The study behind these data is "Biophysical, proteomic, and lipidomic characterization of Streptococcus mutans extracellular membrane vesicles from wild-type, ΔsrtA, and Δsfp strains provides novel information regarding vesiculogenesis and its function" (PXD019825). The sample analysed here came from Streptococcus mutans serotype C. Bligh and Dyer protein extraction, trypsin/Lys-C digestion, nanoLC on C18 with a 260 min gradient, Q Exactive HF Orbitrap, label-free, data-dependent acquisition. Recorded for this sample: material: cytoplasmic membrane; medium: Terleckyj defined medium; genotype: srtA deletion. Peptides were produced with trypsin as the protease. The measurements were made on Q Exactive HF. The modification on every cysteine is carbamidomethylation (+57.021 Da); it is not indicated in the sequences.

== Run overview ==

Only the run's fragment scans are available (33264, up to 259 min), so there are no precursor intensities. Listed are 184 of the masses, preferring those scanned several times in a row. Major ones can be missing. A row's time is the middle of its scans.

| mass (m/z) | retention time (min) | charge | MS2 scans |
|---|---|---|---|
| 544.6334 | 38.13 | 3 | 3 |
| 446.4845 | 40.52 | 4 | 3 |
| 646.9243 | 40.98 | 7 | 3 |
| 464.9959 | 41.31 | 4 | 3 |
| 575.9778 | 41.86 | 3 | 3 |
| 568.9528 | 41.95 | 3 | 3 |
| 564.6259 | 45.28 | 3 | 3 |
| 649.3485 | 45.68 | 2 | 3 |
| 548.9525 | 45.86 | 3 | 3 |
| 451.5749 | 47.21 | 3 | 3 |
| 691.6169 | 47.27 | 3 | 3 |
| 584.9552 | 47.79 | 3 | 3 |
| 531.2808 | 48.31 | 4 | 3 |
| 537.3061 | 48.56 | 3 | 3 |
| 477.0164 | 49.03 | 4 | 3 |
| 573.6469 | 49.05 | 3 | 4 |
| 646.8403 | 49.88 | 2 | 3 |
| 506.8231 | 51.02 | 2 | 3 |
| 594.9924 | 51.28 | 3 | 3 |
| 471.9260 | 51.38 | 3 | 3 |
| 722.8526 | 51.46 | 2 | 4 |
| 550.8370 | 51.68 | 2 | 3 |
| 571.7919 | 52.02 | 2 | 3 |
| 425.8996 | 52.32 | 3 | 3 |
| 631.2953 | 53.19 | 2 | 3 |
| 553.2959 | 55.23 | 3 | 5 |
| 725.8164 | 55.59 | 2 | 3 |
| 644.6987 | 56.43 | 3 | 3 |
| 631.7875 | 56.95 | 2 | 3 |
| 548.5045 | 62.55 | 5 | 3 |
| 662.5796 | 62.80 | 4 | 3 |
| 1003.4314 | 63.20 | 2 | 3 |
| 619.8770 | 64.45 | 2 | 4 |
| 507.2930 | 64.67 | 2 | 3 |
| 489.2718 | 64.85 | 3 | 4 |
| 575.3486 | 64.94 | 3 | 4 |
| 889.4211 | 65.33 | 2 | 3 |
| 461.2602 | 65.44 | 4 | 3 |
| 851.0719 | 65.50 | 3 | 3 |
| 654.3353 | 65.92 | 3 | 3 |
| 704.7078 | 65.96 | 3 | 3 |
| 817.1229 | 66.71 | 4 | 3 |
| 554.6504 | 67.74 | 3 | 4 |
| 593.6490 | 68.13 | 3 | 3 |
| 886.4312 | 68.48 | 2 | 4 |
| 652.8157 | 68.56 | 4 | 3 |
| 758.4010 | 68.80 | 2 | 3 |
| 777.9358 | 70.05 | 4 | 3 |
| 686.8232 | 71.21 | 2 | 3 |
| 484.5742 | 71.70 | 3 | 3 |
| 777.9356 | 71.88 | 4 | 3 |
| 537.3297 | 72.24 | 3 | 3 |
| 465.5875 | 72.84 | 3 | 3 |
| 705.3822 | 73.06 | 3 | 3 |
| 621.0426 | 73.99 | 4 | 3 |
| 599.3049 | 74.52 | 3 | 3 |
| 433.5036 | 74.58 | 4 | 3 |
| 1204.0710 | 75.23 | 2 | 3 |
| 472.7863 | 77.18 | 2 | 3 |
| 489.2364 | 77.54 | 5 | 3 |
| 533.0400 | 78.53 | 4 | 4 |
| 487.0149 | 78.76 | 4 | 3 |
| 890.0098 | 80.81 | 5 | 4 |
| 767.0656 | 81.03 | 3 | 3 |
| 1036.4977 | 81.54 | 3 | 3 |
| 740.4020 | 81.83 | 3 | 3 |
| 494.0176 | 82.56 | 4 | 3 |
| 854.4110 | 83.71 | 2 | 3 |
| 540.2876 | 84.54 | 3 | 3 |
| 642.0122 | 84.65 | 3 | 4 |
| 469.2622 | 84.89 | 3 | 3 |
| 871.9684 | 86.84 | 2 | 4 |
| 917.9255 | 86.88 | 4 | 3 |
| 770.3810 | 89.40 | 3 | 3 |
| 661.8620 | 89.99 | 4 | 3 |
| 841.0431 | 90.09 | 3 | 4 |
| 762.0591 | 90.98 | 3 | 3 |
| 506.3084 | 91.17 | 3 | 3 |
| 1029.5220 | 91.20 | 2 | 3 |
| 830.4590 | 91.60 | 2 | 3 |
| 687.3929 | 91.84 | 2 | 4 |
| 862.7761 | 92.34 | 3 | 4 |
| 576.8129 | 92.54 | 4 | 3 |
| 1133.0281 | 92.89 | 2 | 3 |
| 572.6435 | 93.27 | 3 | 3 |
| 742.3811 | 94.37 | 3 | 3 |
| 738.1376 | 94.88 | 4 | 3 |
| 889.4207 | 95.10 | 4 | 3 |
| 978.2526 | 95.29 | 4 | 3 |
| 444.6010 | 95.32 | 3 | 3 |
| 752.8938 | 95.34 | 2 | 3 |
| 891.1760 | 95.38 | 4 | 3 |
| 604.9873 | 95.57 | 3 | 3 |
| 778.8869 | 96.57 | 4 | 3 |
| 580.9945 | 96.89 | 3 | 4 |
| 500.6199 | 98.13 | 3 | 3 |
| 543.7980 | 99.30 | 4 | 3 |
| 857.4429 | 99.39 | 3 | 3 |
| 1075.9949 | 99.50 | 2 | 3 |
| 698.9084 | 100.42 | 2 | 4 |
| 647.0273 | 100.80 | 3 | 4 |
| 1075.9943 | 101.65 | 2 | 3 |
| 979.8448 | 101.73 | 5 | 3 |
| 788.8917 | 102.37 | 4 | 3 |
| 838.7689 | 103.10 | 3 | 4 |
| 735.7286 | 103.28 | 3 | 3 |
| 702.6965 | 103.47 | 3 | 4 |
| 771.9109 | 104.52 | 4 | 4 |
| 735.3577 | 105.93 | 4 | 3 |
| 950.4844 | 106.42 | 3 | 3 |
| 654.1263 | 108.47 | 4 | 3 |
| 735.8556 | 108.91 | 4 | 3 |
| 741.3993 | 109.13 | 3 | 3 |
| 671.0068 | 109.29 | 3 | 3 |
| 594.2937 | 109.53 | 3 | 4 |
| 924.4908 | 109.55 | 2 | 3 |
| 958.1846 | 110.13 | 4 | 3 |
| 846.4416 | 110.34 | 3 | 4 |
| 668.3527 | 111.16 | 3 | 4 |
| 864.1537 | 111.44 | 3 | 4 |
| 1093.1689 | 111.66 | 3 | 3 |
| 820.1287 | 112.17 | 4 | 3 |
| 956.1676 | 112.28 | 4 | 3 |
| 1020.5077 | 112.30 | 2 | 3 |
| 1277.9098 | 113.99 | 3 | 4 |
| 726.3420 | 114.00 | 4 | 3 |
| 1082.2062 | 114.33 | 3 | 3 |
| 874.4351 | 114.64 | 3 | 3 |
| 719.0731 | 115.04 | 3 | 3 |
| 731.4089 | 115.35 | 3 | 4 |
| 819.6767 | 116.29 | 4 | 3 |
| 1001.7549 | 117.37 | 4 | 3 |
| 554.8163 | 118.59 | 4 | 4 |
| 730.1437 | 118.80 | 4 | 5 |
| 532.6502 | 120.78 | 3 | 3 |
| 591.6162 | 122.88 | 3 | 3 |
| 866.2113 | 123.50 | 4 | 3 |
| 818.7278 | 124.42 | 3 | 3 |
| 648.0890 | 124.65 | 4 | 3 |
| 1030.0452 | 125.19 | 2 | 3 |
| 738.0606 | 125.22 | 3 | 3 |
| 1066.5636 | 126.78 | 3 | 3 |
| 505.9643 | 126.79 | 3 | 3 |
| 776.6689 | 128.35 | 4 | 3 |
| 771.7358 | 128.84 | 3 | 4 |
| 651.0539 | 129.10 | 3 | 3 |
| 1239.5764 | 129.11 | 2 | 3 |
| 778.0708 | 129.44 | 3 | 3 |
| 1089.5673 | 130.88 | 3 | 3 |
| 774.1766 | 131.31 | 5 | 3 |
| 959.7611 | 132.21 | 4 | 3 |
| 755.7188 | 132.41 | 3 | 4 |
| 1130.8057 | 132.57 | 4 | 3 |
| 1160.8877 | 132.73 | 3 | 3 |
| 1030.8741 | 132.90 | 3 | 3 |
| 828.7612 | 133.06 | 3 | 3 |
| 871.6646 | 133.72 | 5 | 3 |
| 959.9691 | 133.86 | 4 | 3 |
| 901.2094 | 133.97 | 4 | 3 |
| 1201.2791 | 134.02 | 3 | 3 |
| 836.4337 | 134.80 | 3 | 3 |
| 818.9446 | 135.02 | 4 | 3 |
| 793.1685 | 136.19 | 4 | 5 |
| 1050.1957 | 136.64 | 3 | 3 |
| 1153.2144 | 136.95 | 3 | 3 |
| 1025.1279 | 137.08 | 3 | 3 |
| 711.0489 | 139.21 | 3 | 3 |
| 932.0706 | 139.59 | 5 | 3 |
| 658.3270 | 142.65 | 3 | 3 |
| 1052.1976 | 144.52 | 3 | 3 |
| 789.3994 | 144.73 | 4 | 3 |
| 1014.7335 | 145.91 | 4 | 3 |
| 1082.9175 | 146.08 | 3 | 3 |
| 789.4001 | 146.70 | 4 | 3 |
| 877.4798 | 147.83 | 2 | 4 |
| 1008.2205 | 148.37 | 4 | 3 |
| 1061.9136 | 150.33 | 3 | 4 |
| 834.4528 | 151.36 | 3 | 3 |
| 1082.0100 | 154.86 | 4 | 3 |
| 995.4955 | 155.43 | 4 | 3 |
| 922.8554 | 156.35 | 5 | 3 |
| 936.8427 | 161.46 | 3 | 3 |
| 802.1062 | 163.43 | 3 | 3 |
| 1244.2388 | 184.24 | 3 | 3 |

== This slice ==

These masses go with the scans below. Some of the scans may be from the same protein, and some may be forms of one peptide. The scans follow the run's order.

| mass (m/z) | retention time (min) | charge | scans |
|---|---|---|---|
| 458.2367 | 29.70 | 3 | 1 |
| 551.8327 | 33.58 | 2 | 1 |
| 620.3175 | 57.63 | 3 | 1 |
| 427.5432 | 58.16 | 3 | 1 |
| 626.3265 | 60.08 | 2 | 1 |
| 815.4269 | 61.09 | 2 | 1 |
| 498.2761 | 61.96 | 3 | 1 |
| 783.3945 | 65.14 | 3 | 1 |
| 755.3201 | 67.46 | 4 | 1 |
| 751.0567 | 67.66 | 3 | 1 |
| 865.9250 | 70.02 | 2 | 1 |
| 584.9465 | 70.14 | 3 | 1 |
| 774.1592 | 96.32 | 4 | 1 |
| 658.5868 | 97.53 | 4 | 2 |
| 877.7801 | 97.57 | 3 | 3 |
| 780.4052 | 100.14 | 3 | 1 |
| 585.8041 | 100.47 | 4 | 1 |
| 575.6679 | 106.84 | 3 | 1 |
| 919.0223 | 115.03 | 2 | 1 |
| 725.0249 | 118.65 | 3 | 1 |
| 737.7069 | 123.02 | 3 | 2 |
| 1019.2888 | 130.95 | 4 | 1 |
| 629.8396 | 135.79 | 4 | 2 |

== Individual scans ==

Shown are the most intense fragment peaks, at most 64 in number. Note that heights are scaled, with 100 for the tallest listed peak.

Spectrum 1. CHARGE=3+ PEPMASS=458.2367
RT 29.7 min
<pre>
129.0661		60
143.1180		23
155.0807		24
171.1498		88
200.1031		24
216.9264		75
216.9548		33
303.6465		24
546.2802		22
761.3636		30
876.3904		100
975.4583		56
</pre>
Candidates:
- AGAVVVDNTSHFR | very strong, 99%
Protein: Aspartate-semialdehyde dehydrogenase (asd, P10539)
Annotation:
546.2802 → y4+
761.3636 → y6+
876.3904 → y7+
975.4583 → y8+
129.0661 → b2+
200.1031 → b3+

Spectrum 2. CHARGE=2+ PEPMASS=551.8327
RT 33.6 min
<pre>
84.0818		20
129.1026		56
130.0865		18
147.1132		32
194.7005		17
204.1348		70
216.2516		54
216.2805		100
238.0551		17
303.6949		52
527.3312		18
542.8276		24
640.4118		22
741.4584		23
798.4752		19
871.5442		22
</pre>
Candidates:
- RLGLSLTGTGK | very strong, 99%
Protein: Small ribosomal subunit protein uS4 (rpsD, P59133)
Annotation:
147.1132 → y1+
204.1348 → y2+
527.3312 → b5+
640.4118 → b6+
741.4584 → b7+
798.4752 → b8+
129.1026 → y1-H2O+
130.0865 → y1-NH3+
542.8276 → precursor-H2O++
84.0818 → Imm-K-NH3

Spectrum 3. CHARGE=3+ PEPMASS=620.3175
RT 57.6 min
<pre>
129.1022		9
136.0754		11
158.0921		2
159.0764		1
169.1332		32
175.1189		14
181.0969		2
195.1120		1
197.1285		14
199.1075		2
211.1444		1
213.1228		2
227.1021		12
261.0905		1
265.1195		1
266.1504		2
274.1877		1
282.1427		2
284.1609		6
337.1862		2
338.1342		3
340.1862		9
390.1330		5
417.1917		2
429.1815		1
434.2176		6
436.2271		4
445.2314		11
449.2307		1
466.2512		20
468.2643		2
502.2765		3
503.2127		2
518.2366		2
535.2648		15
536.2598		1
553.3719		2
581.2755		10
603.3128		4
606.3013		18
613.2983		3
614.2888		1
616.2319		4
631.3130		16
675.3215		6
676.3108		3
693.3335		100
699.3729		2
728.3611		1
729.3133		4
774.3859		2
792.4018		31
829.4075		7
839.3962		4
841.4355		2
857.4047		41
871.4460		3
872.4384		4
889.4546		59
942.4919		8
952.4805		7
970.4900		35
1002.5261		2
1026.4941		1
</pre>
Candidates:
- KIMEEPELPVSATCVR | very strong, 99%
Protein: Aspartate-semialdehyde dehydrogenase (asd, P10539)
Annotation:
175.1189 → y1+
274.1877 → y2+
434.2176 → y3+
535.2648 → y4+
606.3013 → y5+
693.3335 → y6+
792.4018 → y7+
889.4546 → y8+
445.2314 → y8++
631.3130 → b5+
728.3611 → b6+
857.4047 → b7+
970.4900 → b8+
158.0921 → y1-NH3+
417.1917 → y3-NH3+
518.2366 → y4-NH3+
675.3215 → y6-H2O+
676.3108 → y6-NH3+
774.3859 → y7-H2O+
871.4460 → y8-H2O+
436.2271 → y8-H2O++
613.2983 → b5-H2O+
614.2888 → b5-NH3+
839.3962 → b7-H2O+
952.4805 → b8-H2O+
603.3128 → a5+
829.4075 → a7+
942.4919 → a8+
159.0764 → internal-SA
169.1332 → internal-PV-CO
197.1285 → internal-PV
199.1075 → internal-EP-CO
211.1444 → internal-LP
227.1021 → internal-EP
261.0905 → internal-ME
266.1504 → internal-PVS-H2O
284.1609 → internal-PVS
340.1862 → internal-PEL
390.1330 → internal-MEE
503.2127 → internal-IMEE

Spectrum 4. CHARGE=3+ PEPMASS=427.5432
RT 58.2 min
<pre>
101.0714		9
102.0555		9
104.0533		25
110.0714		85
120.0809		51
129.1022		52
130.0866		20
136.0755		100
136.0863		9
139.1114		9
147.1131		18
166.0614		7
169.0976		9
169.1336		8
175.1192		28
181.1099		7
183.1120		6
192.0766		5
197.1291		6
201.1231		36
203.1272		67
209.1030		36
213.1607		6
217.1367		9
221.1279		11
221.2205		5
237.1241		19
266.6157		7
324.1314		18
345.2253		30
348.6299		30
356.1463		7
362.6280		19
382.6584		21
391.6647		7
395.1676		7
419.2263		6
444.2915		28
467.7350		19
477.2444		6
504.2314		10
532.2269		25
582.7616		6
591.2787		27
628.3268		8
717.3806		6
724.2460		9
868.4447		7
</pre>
Candidates: unknown

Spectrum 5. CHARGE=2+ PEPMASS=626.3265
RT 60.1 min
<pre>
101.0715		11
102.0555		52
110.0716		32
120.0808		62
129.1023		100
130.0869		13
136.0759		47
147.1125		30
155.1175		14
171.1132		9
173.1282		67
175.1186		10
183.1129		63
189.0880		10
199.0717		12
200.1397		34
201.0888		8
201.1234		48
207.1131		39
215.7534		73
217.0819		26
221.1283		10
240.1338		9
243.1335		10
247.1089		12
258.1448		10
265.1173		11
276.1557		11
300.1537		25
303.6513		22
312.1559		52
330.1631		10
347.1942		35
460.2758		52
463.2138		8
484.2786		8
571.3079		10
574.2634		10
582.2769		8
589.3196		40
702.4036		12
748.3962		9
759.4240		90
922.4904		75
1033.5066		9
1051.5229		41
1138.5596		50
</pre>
Candidates:
- LSEYGLQ[Deamidated]LAEK | very strong, 99%
Protein: Small ribosomal subunit protein uS4 (rpsD, P59133)
Annotation:
147.1125 → y1+
276.1557 → y2+
347.1942 → y3+
460.2758 → y4+
589.3196 → y5+
702.4036 → y6+
759.4240 → y7+
922.4904 → y8+
1051.5229 → y9+
1138.5596 → y10+
201.1234 → b2+
330.1631 → b3+
129.1023 → y1-H2O+
130.0869 → y1-NH3+
258.1448 → y2-H2O+
571.3079 → y5-H2O+
183.1129 → b2-H2O+
312.1559 → b3-H2O+
173.1282 → a2+
171.1132 → internal-GL
189.0880 → internal-SE-CO
199.0717 → internal-SE-H2O
201.0888 → internal-AE
217.0819 → internal-SE
243.1335 → internal-LQ[Deamidated]
300.1537 → internal-GLQ[Deamidated]
102.0555 → Imm-E
136.0759 → Imm-Y

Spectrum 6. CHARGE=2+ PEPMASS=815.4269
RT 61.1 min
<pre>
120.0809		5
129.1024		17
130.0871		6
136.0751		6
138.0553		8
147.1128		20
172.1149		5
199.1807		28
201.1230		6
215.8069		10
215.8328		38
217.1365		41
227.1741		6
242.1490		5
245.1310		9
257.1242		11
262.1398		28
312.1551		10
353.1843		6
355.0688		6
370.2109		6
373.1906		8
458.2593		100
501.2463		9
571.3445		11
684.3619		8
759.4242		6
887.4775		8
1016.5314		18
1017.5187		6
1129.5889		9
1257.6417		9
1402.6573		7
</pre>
Candidates:
- MIQQLEQSTLPVDK | very strong, 99%
Protein: Aspartate-semialdehyde dehydrogenase (asd, P10539)
Annotation:
147.1128 → y1+
262.1398 → y2+
458.2593 → y4+
571.3445 → y5+
759.4242 → y7+
887.4775 → y8+
1016.5314 → y9+
245.1310 → b2+
373.1906 → b3+
501.2463 → b4+
129.1024 → y1-H2O+
130.0871 → y1-NH3+
684.3619 → y12-H2O++
217.1365 → a2+
242.1490 → internal-IQ
257.1242 → internal-QQ
312.1551 → internal-PVD
370.2109 → internal-IQQ

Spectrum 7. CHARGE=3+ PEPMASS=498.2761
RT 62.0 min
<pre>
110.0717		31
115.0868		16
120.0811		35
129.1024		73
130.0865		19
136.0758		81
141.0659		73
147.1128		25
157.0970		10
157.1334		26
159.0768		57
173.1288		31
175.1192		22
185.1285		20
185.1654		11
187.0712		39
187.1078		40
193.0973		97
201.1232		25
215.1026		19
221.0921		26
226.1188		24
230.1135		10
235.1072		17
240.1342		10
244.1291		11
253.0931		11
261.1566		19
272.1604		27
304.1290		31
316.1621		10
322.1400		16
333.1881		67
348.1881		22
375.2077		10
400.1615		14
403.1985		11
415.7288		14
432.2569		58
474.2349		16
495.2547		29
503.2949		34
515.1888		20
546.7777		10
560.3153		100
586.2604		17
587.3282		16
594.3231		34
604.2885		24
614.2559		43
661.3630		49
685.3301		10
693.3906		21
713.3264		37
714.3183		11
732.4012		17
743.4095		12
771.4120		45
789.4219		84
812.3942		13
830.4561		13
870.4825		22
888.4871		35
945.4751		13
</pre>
Candidates:
- GYTVAIVGATGAVGTR | very strong, 99%
Protein: Aspartate-semialdehyde dehydrogenase (asd, P10539)
Annotation:
175.1192 → y1+
333.1881 → y3+
432.2569 → y4+
503.2949 → y5+
560.3153 → y6+
661.3630 → y7+
732.4012 → y8+
789.4219 → y9+
888.4871 → y10+
221.0921 → b2+
322.1400 → b3+
316.1621 → y3-NH3+
771.4120 → y9-H2O+
870.4825 → y10-H2O+
304.1290 → b3-H2O+
403.1985 → b4-H2O+
474.2349 → b5-H2O+
743.4095 → b8-H2O+
193.0973 → a2+
129.1024 → internal-VG-CO
141.0659 → internal-TG-H2O
157.0970 → internal-VG
157.1334 → internal-AI-CO
159.0768 → internal-TG
173.1288 → internal-TV-CO
185.1285 → internal-AI
201.1232 → internal-TV
230.1135 → internal-GAT
272.1604 → internal-TVA
136.0758 → Imm-Y
Another precursor seems to contribute: ADVDFDHVVFSNK, 3+, precursor 498.24. Ions: y1+ 147.1128, b2+ 187.0712, y2+ 261.1566, y3+ 348.1881, y4+ 495.2547, y5+ 594.3231, y6+ 693.3906, y7+ 830.4561, y8+ 945.4751

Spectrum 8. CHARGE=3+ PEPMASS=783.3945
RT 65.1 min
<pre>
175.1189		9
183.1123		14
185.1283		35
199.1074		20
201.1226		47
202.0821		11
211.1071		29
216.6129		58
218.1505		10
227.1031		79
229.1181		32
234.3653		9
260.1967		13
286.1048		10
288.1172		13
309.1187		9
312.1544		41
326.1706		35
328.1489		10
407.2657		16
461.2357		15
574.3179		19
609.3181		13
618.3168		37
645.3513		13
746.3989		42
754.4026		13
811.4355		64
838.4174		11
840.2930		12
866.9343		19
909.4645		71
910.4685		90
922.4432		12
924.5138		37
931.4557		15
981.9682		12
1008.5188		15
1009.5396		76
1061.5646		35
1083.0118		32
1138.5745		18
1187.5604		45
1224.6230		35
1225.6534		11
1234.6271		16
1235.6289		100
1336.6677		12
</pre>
Candidates:
- AISNTEGLNSHYHIGPSYFLK | very strong, 99%
Protein: Endonuclease (SMU_1485c, Q8DT81)
Annotation:
260.1967 → y2+
407.2657 → y3+
754.4026 → y6+
811.4355 → y7+
924.5138 → y8+
1061.5646 → y9+
1224.6230 → y10+
838.4174 → y14++
866.9343 → y15++
931.4557 → y16++
981.9682 → y17++
185.1283 → b2+
922.4432 → y16-H2O++
288.1172 → internal-TEG
Another precursor seems to contribute: EVTPEVYTAIQDAK, 2+, precursor 782.40. Ions: b2+ 229.1181, y5+ 574.3179, y6+ 645.3513, y7+ 746.3989, y8+ 909.4645, y9+ 1008.5188, y11+ 1234.6271

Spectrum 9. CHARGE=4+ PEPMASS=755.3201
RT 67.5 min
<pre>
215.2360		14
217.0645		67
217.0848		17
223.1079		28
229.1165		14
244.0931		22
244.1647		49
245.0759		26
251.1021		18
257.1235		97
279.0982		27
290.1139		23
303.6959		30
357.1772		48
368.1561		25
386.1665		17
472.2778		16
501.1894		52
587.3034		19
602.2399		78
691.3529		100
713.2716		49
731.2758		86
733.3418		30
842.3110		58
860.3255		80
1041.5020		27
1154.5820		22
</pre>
Candidates:
- GSYDETDSLDKLKDAYNNEEETDETH | weak, 60%
- another sequence or form | weak, 40%
Protein: Endonuclease (SMU_1485c, Q8DT81), if the peptide is right
Annotation:
257.1235 → y2+
386.1665 → y3+
501.1894 → y4+
251.1021 → y4++
602.2399 → y5+
731.2758 → y6+
860.3255 → y7+
368.1561 → y3-H2O+
713.2716 → y6-H2O+
842.3110 → y7-H2O+
290.1139 → b3-H2O+
229.1165 → internal-LD
244.0931 → internal-NE
245.0759 → internal-DE
279.0982 → internal-YD

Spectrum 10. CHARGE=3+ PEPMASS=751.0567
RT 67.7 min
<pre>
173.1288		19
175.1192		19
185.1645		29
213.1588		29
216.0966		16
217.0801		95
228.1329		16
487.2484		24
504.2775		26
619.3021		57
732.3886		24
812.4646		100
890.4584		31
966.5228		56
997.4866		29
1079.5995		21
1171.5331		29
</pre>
Candidates:
- VIVSTYQAVSGAGQSAIN[Deamidated]ETVR | strong, 90%
Protein: Aspartate-semialdehyde dehydrogenase (asd, P10539)
Annotation:
175.1192 → y1+
504.2775 → y4+
619.3021 → y5+
732.3886 → y6+
890.4584 → y8+
213.1588 → b2+
487.2484 → y4-NH3+
185.1645 → a2+
216.0966 → internal-SGA

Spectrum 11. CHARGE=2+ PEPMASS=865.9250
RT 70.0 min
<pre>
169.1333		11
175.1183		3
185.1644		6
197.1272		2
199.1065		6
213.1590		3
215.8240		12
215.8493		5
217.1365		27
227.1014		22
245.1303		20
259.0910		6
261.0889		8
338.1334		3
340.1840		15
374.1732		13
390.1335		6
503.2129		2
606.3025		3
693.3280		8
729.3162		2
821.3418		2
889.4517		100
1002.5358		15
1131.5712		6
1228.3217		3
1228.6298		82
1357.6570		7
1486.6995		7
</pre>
Relative to scan 3, this peptide measures about 128.10 Da lighter. The peaks in common include that scan's y1+, y5+, y6+ and y8+. Shifted by that mass: scan 3's b5+ to 503.2129 (b4+ here), b7+ to 729.3162 (b6+ here).
Candidates:
- IMEEPELPVSATCVR | very strong, 99%
Protein: Aspartate-semialdehyde dehydrogenase (asd, P10539)
Annotation:
175.1183 → y1+
606.3025 → y5+
693.3280 → y6+
889.4517 → y8+
1002.5358 → y9+
1131.5712 → y10+
1228.6298 → y11+
1357.6570 → y12+
1486.6995 → y13+
245.1303 → b2+
374.1732 → b3+
503.2129 → b4+
729.3162 → b6+
217.1365 → a2+
169.1333 → internal-PV-CO
197.1272 → internal-PV
199.1065 → internal-EP-CO
227.1014 → internal-EP
259.0910 → internal-EE
261.0889 → internal-ME
340.1840 → internal-PEL
390.1335 → internal-MEE

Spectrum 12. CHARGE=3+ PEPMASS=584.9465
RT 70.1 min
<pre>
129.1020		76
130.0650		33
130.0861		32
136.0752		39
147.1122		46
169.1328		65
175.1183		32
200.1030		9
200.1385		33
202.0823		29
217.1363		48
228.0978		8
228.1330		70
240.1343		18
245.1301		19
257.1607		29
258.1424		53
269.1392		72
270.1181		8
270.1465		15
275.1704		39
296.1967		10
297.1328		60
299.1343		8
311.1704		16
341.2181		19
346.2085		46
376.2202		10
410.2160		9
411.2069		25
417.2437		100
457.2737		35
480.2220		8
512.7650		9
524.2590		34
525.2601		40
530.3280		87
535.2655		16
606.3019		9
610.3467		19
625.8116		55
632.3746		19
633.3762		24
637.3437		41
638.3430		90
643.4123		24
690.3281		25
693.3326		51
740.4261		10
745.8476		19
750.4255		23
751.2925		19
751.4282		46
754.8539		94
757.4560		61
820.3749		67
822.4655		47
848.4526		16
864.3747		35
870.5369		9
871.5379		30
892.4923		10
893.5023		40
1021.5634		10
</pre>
Against scan 11, the neutral mass is about 21.98 Da heavier. The peaks in common include scan 11's b2+, y1+, y5+ and y6+. Shifted by that mass: that scan's b6+ to 751.2925.
Candidates:
- IMEEPELPVSATCVR and a sodium ion in place of a proton (+21.982 Da), position not fixed by the fragments | strong, 90%
Protein: Aspartate-semialdehyde dehydrogenase (asd, P10539)
Annotation:
175.1183 → y1+
535.2655 → y4+
606.3019 → y5+
693.3326 → y6+
625.8116 → y11++
690.3281 → y12++
754.8539 → y13++
820.3749 → y14++
245.1301 → b2+
751.2925 → b6+
864.3747 → b7+
257.1607 → y2-NH3+
745.8476 → y13-H2O++
217.1363 → a2+
240.1343 → internal-VSA-H2O
258.1424 → internal-VSA

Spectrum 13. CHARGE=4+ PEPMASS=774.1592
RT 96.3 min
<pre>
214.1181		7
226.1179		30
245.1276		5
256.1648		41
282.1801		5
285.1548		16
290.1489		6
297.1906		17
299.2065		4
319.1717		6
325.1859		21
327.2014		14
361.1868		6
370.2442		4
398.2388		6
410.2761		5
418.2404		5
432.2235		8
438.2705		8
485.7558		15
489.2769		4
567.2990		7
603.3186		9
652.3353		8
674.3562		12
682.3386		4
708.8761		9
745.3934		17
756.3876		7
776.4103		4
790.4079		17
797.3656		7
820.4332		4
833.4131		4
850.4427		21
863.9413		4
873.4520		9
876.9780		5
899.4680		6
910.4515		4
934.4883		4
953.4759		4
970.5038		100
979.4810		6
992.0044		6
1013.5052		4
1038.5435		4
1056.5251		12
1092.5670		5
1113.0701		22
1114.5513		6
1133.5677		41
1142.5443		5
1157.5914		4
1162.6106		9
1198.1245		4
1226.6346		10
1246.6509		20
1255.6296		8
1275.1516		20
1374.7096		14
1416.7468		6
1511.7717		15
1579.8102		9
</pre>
Candidates:
- AAIAAFPGAVLEDDIKHQIYPQAANAVGSR | very strong, 99%
Protein: Aspartate-semialdehyde dehydrogenase (asd, P10539)
Annotation:
319.1717 → y3+
418.2404 → y4+
489.2769 → y5+
603.3186 → y6+
674.3562 → y7+
745.3934 → y8+
873.4520 → y9+
970.5038 → y10+
485.7558 → y10++
1133.5677 → y11+
1246.6509 → y12+
1374.7096 → y13+
1511.7717 → y14+
756.3876 → y14++
820.4332 → y15++
876.9780 → y16++
934.4883 → y17++
992.0044 → y18++
1056.5251 → y19++
1113.0701 → y20++
1162.6106 → y21++
1198.1245 → y22++
1275.1516 → y24++
850.4427 → y24+++
899.4680 → y25+++
256.1648 → b3+
327.2014 → b4+
398.2388 → b5+
1226.6346 → b13+
1416.7468 → b28++
953.4759 → y10-NH3+
299.2065 → a4+
370.2442 → a5+
226.1179 → internal-PQ
245.1276 → internal-FP
285.1548 → internal-NAV
290.1489 → internal-AAF
325.1859 → internal-PGAV
438.2705 → internal-PGAVL

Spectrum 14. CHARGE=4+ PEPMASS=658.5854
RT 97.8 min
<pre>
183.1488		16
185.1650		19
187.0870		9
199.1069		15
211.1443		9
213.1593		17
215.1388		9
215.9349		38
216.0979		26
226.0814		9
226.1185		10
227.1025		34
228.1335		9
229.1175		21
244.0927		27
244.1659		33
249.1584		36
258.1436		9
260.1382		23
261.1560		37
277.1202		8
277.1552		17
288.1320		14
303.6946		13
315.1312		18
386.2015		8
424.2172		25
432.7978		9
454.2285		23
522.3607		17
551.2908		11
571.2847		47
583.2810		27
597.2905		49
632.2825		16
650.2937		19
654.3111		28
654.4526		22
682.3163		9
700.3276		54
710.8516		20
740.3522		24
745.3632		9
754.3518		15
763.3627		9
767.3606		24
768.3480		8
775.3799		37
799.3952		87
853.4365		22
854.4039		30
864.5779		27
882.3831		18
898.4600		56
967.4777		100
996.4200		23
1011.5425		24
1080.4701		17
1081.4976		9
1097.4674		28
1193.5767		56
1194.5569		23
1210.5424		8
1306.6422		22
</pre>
Candidates:
- LPERDEINPEINEALVVEFYNK | very strong, 99%
Protein: Small ribosomal subunit protein uS4 (rpsD, P59133)
Annotation:
261.1560 → y2+
424.2172 → y3+
571.2847 → y4+
700.3276 → y5+
799.3952 → y6+
898.4600 → y7+
1011.5425 → y8+
211.1443 → b2+
740.3522 → b6+
853.4365 → b7+
967.4777 → b8+
1193.5767 → b10+
597.2905 → b10++
1306.6422 → b11+
710.8516 → b12++
775.3799 → b13++
682.3163 → y5-H2O+
183.1488 → a2+
185.1650 → internal-LV-CO
199.1069 → internal-PE-CO
213.1593 → internal-LV
216.0979 → internal-NE-CO
226.0814 → internal-NE-H2O
227.1025 → internal-PE
228.1335 → internal-IN
229.1175 → internal-VE
244.0927 → internal-NE
315.1312 → internal-NEA
454.2285 → internal-EINP

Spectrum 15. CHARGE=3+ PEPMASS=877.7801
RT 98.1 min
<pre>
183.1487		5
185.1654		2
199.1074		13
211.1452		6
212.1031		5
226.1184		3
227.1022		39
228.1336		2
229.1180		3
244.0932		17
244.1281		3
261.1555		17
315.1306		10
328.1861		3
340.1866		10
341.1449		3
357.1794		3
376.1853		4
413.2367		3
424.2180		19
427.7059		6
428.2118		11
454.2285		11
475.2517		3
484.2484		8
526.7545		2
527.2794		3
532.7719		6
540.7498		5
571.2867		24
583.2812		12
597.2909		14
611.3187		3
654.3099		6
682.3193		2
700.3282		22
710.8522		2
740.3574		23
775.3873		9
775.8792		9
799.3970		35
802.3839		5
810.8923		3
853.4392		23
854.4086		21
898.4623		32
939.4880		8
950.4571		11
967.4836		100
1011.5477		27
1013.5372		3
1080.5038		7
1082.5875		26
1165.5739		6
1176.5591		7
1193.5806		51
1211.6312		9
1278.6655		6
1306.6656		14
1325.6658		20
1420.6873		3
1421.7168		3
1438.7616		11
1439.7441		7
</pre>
The same neutral mass as scan 14, in a different charge state and at about the same time. Recurring here: scan 14's b13++, y2+, y3+, y4+, y5+, y6+, y7+ and y8+.
Candidates:
- LPERDEINPEINEALVVEFYNK | very strong, 99%
Protein: Small ribosomal subunit protein uS4 (rpsD, P59133)
Annotation:
261.1555 → y2+
424.2180 → y3+
571.2867 → y4+
700.3282 → y5+
799.3970 → y6+
898.4623 → y7+
1011.5477 → y8+
1082.5875 → y9+
1211.6312 → y10+
1325.6658 → y11+
1438.7616 → y12+
211.1452 → b2+
340.1866 → b3+
611.3187 → b5+
740.3574 → b6+
853.4392 → b7+
967.4836 → b8+
484.2484 → b8++
532.7719 → b9++
1193.5806 → b10+
597.2909 → b10++
1306.6656 → b11+
1420.6873 → b12+
710.8522 → b12++
775.3873 → b13++
810.8923 → b14++
244.1281 → y2-NH3+
682.3193 → y5-H2O+
1421.7168 → y12-NH3+
775.8792 → y13-NH3++
950.4571 → b8-NH3+
1176.5591 → b10-NH3+
802.3839 → b14-NH3++
183.1487 → a2+
939.4880 → a8+
1278.6655 → a11+
199.1074 → internal-PE-CO
212.1031 → internal-NP
227.1022 → internal-PE
228.1336 → internal-IN
229.1180 → internal-VE
244.0932 → internal-NE
315.1306 → internal-NEA
328.1861 → internal-VVE
341.1449 → internal-NPE
357.1794 → internal-EIN
376.1853 → internal-VEF
413.2367 → internal-EALV
428.2118 → internal-INEA
454.2285 → internal-EINP
475.2517 → internal-VVEF
654.3099 → internal-PEINEA

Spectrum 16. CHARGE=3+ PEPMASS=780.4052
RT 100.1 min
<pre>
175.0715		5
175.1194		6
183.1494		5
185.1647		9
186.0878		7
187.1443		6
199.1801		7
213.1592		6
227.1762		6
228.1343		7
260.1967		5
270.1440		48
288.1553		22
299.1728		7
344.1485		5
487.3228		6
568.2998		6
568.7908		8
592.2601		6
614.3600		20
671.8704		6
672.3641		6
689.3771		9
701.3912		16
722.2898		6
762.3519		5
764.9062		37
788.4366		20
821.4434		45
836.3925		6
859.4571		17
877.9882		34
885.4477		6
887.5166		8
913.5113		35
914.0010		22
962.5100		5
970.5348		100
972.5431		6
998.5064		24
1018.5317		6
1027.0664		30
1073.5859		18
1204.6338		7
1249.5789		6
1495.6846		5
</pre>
Candidates:
- KDLDIENGIHMWVVSDNLLK | very strong, 99%
Protein: Aspartate-semialdehyde dehydrogenase (asd, P10539)
Annotation:
260.1967 → y2+
187.1443 → y3++
487.3228 → y4+
689.3771 → y6+
788.4366 → y7+
887.5166 → y8+
1073.5859 → y9+
1204.6338 → y10+
885.4477 → b8+
998.5064 → b9+
568.2998 → b10++
672.3641 → y6-NH3+
1249.5789 → b11-NH3+
Another precursor seems to contribute: SSLINAILGEDRVIASPVAGTTR, 3+, precursor 780.77. Ions: b2+ 175.0715, y1+ 175.1194, b3+ 288.1553, y7+ 701.3912, y9+ 859.4571, y10+ 972.5431

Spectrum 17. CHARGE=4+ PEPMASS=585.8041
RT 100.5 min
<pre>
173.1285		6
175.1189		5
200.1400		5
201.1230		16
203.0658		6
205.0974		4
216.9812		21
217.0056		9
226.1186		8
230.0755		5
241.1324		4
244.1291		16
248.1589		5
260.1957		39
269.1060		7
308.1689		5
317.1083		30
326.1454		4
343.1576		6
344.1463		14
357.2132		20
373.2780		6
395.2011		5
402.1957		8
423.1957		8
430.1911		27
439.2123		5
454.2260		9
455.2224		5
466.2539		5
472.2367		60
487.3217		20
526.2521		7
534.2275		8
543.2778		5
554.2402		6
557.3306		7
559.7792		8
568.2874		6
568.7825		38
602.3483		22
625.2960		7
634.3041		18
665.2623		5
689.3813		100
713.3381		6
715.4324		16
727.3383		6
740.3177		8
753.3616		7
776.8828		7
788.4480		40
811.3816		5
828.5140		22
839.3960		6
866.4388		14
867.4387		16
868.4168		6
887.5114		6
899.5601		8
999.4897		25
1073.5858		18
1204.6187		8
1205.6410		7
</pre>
Relative to scan 16, this peptide measures about 0.99 Da heavier. Shared peaks include that scan's y2+, y4+, y6+, y7+, y8+, y9+ and y10+. Shifted by that mass, divided by the ion's charge: that scan's b9+ to 999.4897, b10++ to 568.7825.
Candidates:
- KDLDIEN[Deamidated]GIHMWVVSDNLLK | strong, 90%
Protein: Aspartate-semialdehyde dehydrogenase (asd, P10539)
Annotation:
260.1957 → y2+
373.2780 → y3+
487.3217 → y4+
602.3483 → y5+
689.3813 → y6+
788.4480 → y7+
887.5114 → y8+
1073.5858 → y9+
1204.6187 → y10+
244.1291 → b2+
357.2132 → b3+
472.2367 → b4+
999.4897 → b9+
568.7825 → b10++
634.3041 → b11++
727.3383 → b12++
776.8828 → b13++
226.1186 → b2-H2O+
454.2260 → b4-H2O+
455.2224 → b4-NH3+
568.2874 → b5-NH3+
811.3816 → b7-H2O+
868.4168 → b8-H2O+
559.7792 → b10-H2O++
625.2960 → b11-H2O++
203.0658 → internal-SD
230.0755 → internal-DN
269.1060 → internal-HM
308.1689 → internal-GIH
317.1083 → internal-SDN
343.1576 → internal-DNL
344.1463 → internal-DLD
423.1957 → internal-N[Deamidated]GIH
430.1911 → internal-SDNL
439.2123 → internal-GIHM

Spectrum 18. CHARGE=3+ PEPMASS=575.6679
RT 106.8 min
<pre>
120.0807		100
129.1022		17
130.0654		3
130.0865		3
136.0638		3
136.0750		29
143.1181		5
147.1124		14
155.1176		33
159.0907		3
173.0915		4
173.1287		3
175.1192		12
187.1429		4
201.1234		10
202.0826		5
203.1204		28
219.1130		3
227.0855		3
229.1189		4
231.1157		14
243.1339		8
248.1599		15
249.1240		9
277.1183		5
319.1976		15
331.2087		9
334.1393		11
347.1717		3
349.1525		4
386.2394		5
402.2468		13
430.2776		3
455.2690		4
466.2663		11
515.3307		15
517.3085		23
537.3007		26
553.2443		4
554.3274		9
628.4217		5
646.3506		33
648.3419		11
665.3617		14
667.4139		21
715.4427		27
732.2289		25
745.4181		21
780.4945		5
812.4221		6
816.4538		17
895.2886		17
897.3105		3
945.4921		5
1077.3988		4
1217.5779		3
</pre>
Candidates:
- SAKVPAILEAVESVVGR | very strong, 99%
Protein: Small ribosomal subunit protein uS4 (rpsD, P59133)
Annotation:
175.1192 → y1+
331.2087 → y3+
430.2776 → y4+
517.3085 → y5+
646.3506 → y6+
745.4181 → y7+
816.4538 → y8+
945.4921 → y9+
386.2394 → b4+
554.3274 → b6+
667.4139 → b7+
780.4945 → b8+
455.2690 → b9++
466.2663 → b5-NH3+
537.3007 → b6-NH3+

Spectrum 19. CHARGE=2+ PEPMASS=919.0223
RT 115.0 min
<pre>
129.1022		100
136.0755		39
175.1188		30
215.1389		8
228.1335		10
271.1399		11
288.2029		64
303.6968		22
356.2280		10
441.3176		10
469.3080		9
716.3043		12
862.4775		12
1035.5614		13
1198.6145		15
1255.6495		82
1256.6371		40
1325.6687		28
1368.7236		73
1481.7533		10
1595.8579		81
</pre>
Candidates:
- IKGGILGYNFMLLLER | very strong, 99%
Protein: Small ribosomal subunit protein uS4 (rpsD, P59133)
Annotation:
175.1188 → y1+
1035.5614 → y8+
1198.6145 → y9+
1255.6495 → y10+
1368.7236 → y11+
1595.8579 → y14+
862.4775 → y15++
356.2280 → b4+
469.3080 → b5+
441.3176 → a5+
228.1335 → internal-GGI
136.0755 → Imm-Y

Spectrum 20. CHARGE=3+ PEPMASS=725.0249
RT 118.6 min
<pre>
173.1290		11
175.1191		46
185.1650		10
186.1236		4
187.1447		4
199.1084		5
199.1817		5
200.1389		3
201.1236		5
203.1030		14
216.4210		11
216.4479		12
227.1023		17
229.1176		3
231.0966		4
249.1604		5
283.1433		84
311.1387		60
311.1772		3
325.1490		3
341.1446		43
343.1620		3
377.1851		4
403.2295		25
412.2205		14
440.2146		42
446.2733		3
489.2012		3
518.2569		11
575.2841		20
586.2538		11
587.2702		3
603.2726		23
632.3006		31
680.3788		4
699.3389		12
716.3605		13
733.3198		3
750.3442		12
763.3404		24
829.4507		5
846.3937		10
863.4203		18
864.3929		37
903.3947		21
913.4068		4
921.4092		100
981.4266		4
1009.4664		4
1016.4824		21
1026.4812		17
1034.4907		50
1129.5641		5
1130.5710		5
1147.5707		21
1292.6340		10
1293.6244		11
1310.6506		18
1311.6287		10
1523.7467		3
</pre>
Candidates:
- FYIPENVYIIGTMNDIDR | very strong, 99%
Protein: Endonuclease (SMU_1485c, Q8DT81)
Annotation:
175.1191 → y1+
403.2295 → y3+
518.2569 → y4+
632.3006 → y5+
763.3404 → y6+
864.3929 → y7+
921.4092 → y8+
1034.4907 → y9+
1147.5707 → y10+
1310.6506 → y11+
1523.7467 → y13+
311.1387 → b2+
863.4203 → b7+
1026.4812 → b8+
903.3947 → y8-H2O+
1016.4824 → y9-H2O+
1129.5641 → y10-H2O+
1293.6244 → y11-NH3+
846.3937 → b7-NH3+
1009.4664 → b8-NH3+
283.1433 → a2+
199.1084 → internal-PE-CO
201.1236 → internal-DI-CO
227.1023 → internal-PE
229.1176 → internal-DI
325.1490 → internal-ENV-H2O
341.1446 → internal-PEN
343.1620 → internal-ENV
440.2146 → internal-PENV
603.2726 → internal-PENVY
716.3605 → internal-PENVYI
1130.5710 → y10-H2O+ M+1

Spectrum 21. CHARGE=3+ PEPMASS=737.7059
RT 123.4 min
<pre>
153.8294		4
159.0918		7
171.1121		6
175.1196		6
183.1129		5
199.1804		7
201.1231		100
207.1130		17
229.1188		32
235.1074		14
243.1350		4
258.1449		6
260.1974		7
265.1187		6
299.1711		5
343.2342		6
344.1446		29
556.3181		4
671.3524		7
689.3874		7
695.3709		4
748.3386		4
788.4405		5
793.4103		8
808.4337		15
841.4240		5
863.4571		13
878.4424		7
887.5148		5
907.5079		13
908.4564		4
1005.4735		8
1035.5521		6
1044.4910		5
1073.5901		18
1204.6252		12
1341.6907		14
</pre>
Against scan 16, the neutral mass is about 128.10 Da lighter. Recurring here: that scan's y2+, y6+, y7+, y8+, y9+ and y10+.
Candidates:
- DLDIENGIHMWVVSDNLLK | very strong, 99%
Protein: Aspartate-semialdehyde dehydrogenase (asd, P10539)
Annotation:
260.1974 → y2+
689.3874 → y6+
788.4405 → y7+
887.5148 → y8+
1073.5901 → y9+
1204.6252 → y10+
1341.6907 → y11+
671.3524 → y11++
229.1188 → b2+
344.1446 → b3+
201.1231 → a2+
171.1121 → internal-GI
243.1350 → internal-IE
159.0918 → Imm-W

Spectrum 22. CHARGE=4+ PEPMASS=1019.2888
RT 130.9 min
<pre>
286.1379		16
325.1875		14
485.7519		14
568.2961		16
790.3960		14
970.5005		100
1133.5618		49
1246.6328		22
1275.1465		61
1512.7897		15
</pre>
Relative to scan 13, this peptide measures about 980.52 Da heavier. Shared peaks include that scan's y10+, y10++, y11+, y12+ and y24++.
Candidates:
- DVAPIEEVKAAIAAFPGAVLEDDIKHQIYPQAANAVGSR | weak, 60%
- another sequence or form | weak, 40%
Protein: Aspartate-semialdehyde dehydrogenase (asd, P10539), if the peptide is right
Annotation:
970.5005 → y10+
485.7519 → y10++
1133.5618 → y11+
1246.6328 → y12+
1275.1465 → y24++
286.1379 → b3+
568.2961 → internal-PIEEV

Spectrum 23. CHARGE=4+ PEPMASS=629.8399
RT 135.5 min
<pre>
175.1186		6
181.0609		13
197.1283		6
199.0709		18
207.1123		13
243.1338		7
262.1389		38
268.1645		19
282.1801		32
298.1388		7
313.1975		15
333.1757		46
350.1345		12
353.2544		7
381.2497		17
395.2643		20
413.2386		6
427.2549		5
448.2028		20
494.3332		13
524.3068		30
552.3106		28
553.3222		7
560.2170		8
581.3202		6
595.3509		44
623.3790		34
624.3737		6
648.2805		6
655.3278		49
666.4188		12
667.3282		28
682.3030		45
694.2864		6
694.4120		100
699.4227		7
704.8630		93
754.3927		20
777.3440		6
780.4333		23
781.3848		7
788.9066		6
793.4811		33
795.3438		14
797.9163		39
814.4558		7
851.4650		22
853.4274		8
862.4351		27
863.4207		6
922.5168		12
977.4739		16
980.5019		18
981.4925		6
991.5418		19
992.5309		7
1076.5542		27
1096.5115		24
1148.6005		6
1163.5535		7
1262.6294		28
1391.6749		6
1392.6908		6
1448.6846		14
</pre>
Candidates:
- VPAILEAVESVVGRPAFVSFDADK | very strong, 99%
Protein: Small ribosomal subunit protein uS4 (rpsD, P59133)
Annotation:
262.1389 → y2+
333.1757 → y3+
448.2028 → y4+
298.1388 → y5++
682.3030 → y6+
655.3278 → y12++
704.8630 → y13++
754.3927 → y14++
797.9163 → y15++
862.4351 → y16++
197.1283 → b2+
268.1645 → b3+
381.2497 → b4+
494.3332 → b5+
623.3790 → b6+
694.4120 → b7+
793.4811 → b8+
922.5168 → b9+
788.9066 → y15-H2O++
853.4274 → y16-H2O++
991.5418 → b10-H2O+
353.2544 → a4+
666.4188 → a7+
243.1338 → internal-LE
282.1801 → internal-PAI
313.1975 → internal-VGR
350.1345 → internal-SFD
395.2643 → internal-PAIL
413.2386 → internal-LEAV
427.2549 → internal-AILE
524.3068 → internal-PAILE

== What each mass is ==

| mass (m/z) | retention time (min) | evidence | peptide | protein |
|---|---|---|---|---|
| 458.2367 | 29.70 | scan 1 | AGAVVVDNTSHFR | asd |
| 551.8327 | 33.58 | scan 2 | RLGLSLTGTGK | rpsD |
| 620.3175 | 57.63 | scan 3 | KIMEEPELPVSATCVR | asd |
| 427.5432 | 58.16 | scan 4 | unknown | - |
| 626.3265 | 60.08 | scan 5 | LSEYGLQ[Deamidated]LAEK | rpsD |
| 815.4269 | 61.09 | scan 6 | MIQQLEQSTLPVDK | asd |
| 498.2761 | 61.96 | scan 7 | GYTVAIVGATGAVGTR | asd |
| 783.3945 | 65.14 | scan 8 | AISNTEGLNSHYHIGPSYFLK | Endonuclease (Q8DT81) |
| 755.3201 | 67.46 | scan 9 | GSYDETDSLDKLKDAYNNEEETDETH (uncertain) | Endonuclease (Q8DT81), if the peptide is right |
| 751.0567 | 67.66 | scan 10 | VIVSTYQAVSGAGQSAIN[Deamidated]ETVR | asd |
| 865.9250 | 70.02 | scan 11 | IMEEPELPVSATCVR | asd |
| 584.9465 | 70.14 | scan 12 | IMEEPELPVSATCVR plus a sodium ion in place of a proton (+21.982 Da), site not determined | asd |
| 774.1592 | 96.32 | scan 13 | AAIAAFPGAVLEDDIKHQIYPQAANAVGSR | asd |
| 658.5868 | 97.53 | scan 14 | LPERDEINPEINEALVVEFYNK | rpsD |
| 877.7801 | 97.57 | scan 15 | LPERDEINPEINEALVVEFYNK | rpsD |
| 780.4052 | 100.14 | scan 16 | KDLDIENGIHMWVVSDNLLK | asd |
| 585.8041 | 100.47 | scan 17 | KDLDIEN[Deamidated]GIHMWVVSDNLLK | asd |
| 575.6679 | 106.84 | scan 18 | SAKVPAILEAVESVVGR | rpsD |
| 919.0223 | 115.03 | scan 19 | IKGGILGYNFMLLLER | rpsD |
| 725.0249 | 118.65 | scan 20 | FYIPENVYIIGTMNDIDR | Endonuclease (Q8DT81) |
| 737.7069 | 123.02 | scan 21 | DLDIENGIHMWVVSDNLLK | asd |
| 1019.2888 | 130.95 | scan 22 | DVAPIEEVKAAIAAFPGAVLEDDIKHQIYPQAANAVGSR (uncertain) | asd, if the peptide is right |
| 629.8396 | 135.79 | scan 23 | VPAILEAVESVVGRPAFVSFDADK | rpsD |

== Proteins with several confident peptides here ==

- Scans 1, 3, 6, 7, 10, 11, 12, 13, 16, 17 and 21: 9 peptides of Aspartate-semialdehyde dehydrogenase (asd, P10539). These scans cover residues 2-31, 87-99, 149-170, 230-245, 271-300 and 309-328 of its 358 residues. Scan 22 may belong here too.
- Scans 2, 5, 14, 15, 18, 19 and 23: 6 peptides of Small ribosomal subunit protein uS4 (rpsD, P59133). These scans cover residues 14-24, 44-54, 78-93, 146-172 and 180-201 of its 203 residues.
- Scans 8 and 20: 2 peptides of Endonuclease (SMU_1485c, Q8DT81). These scans cover residues 428-445 and 496-516 of its 567 residues. Scan 9 may belong here too.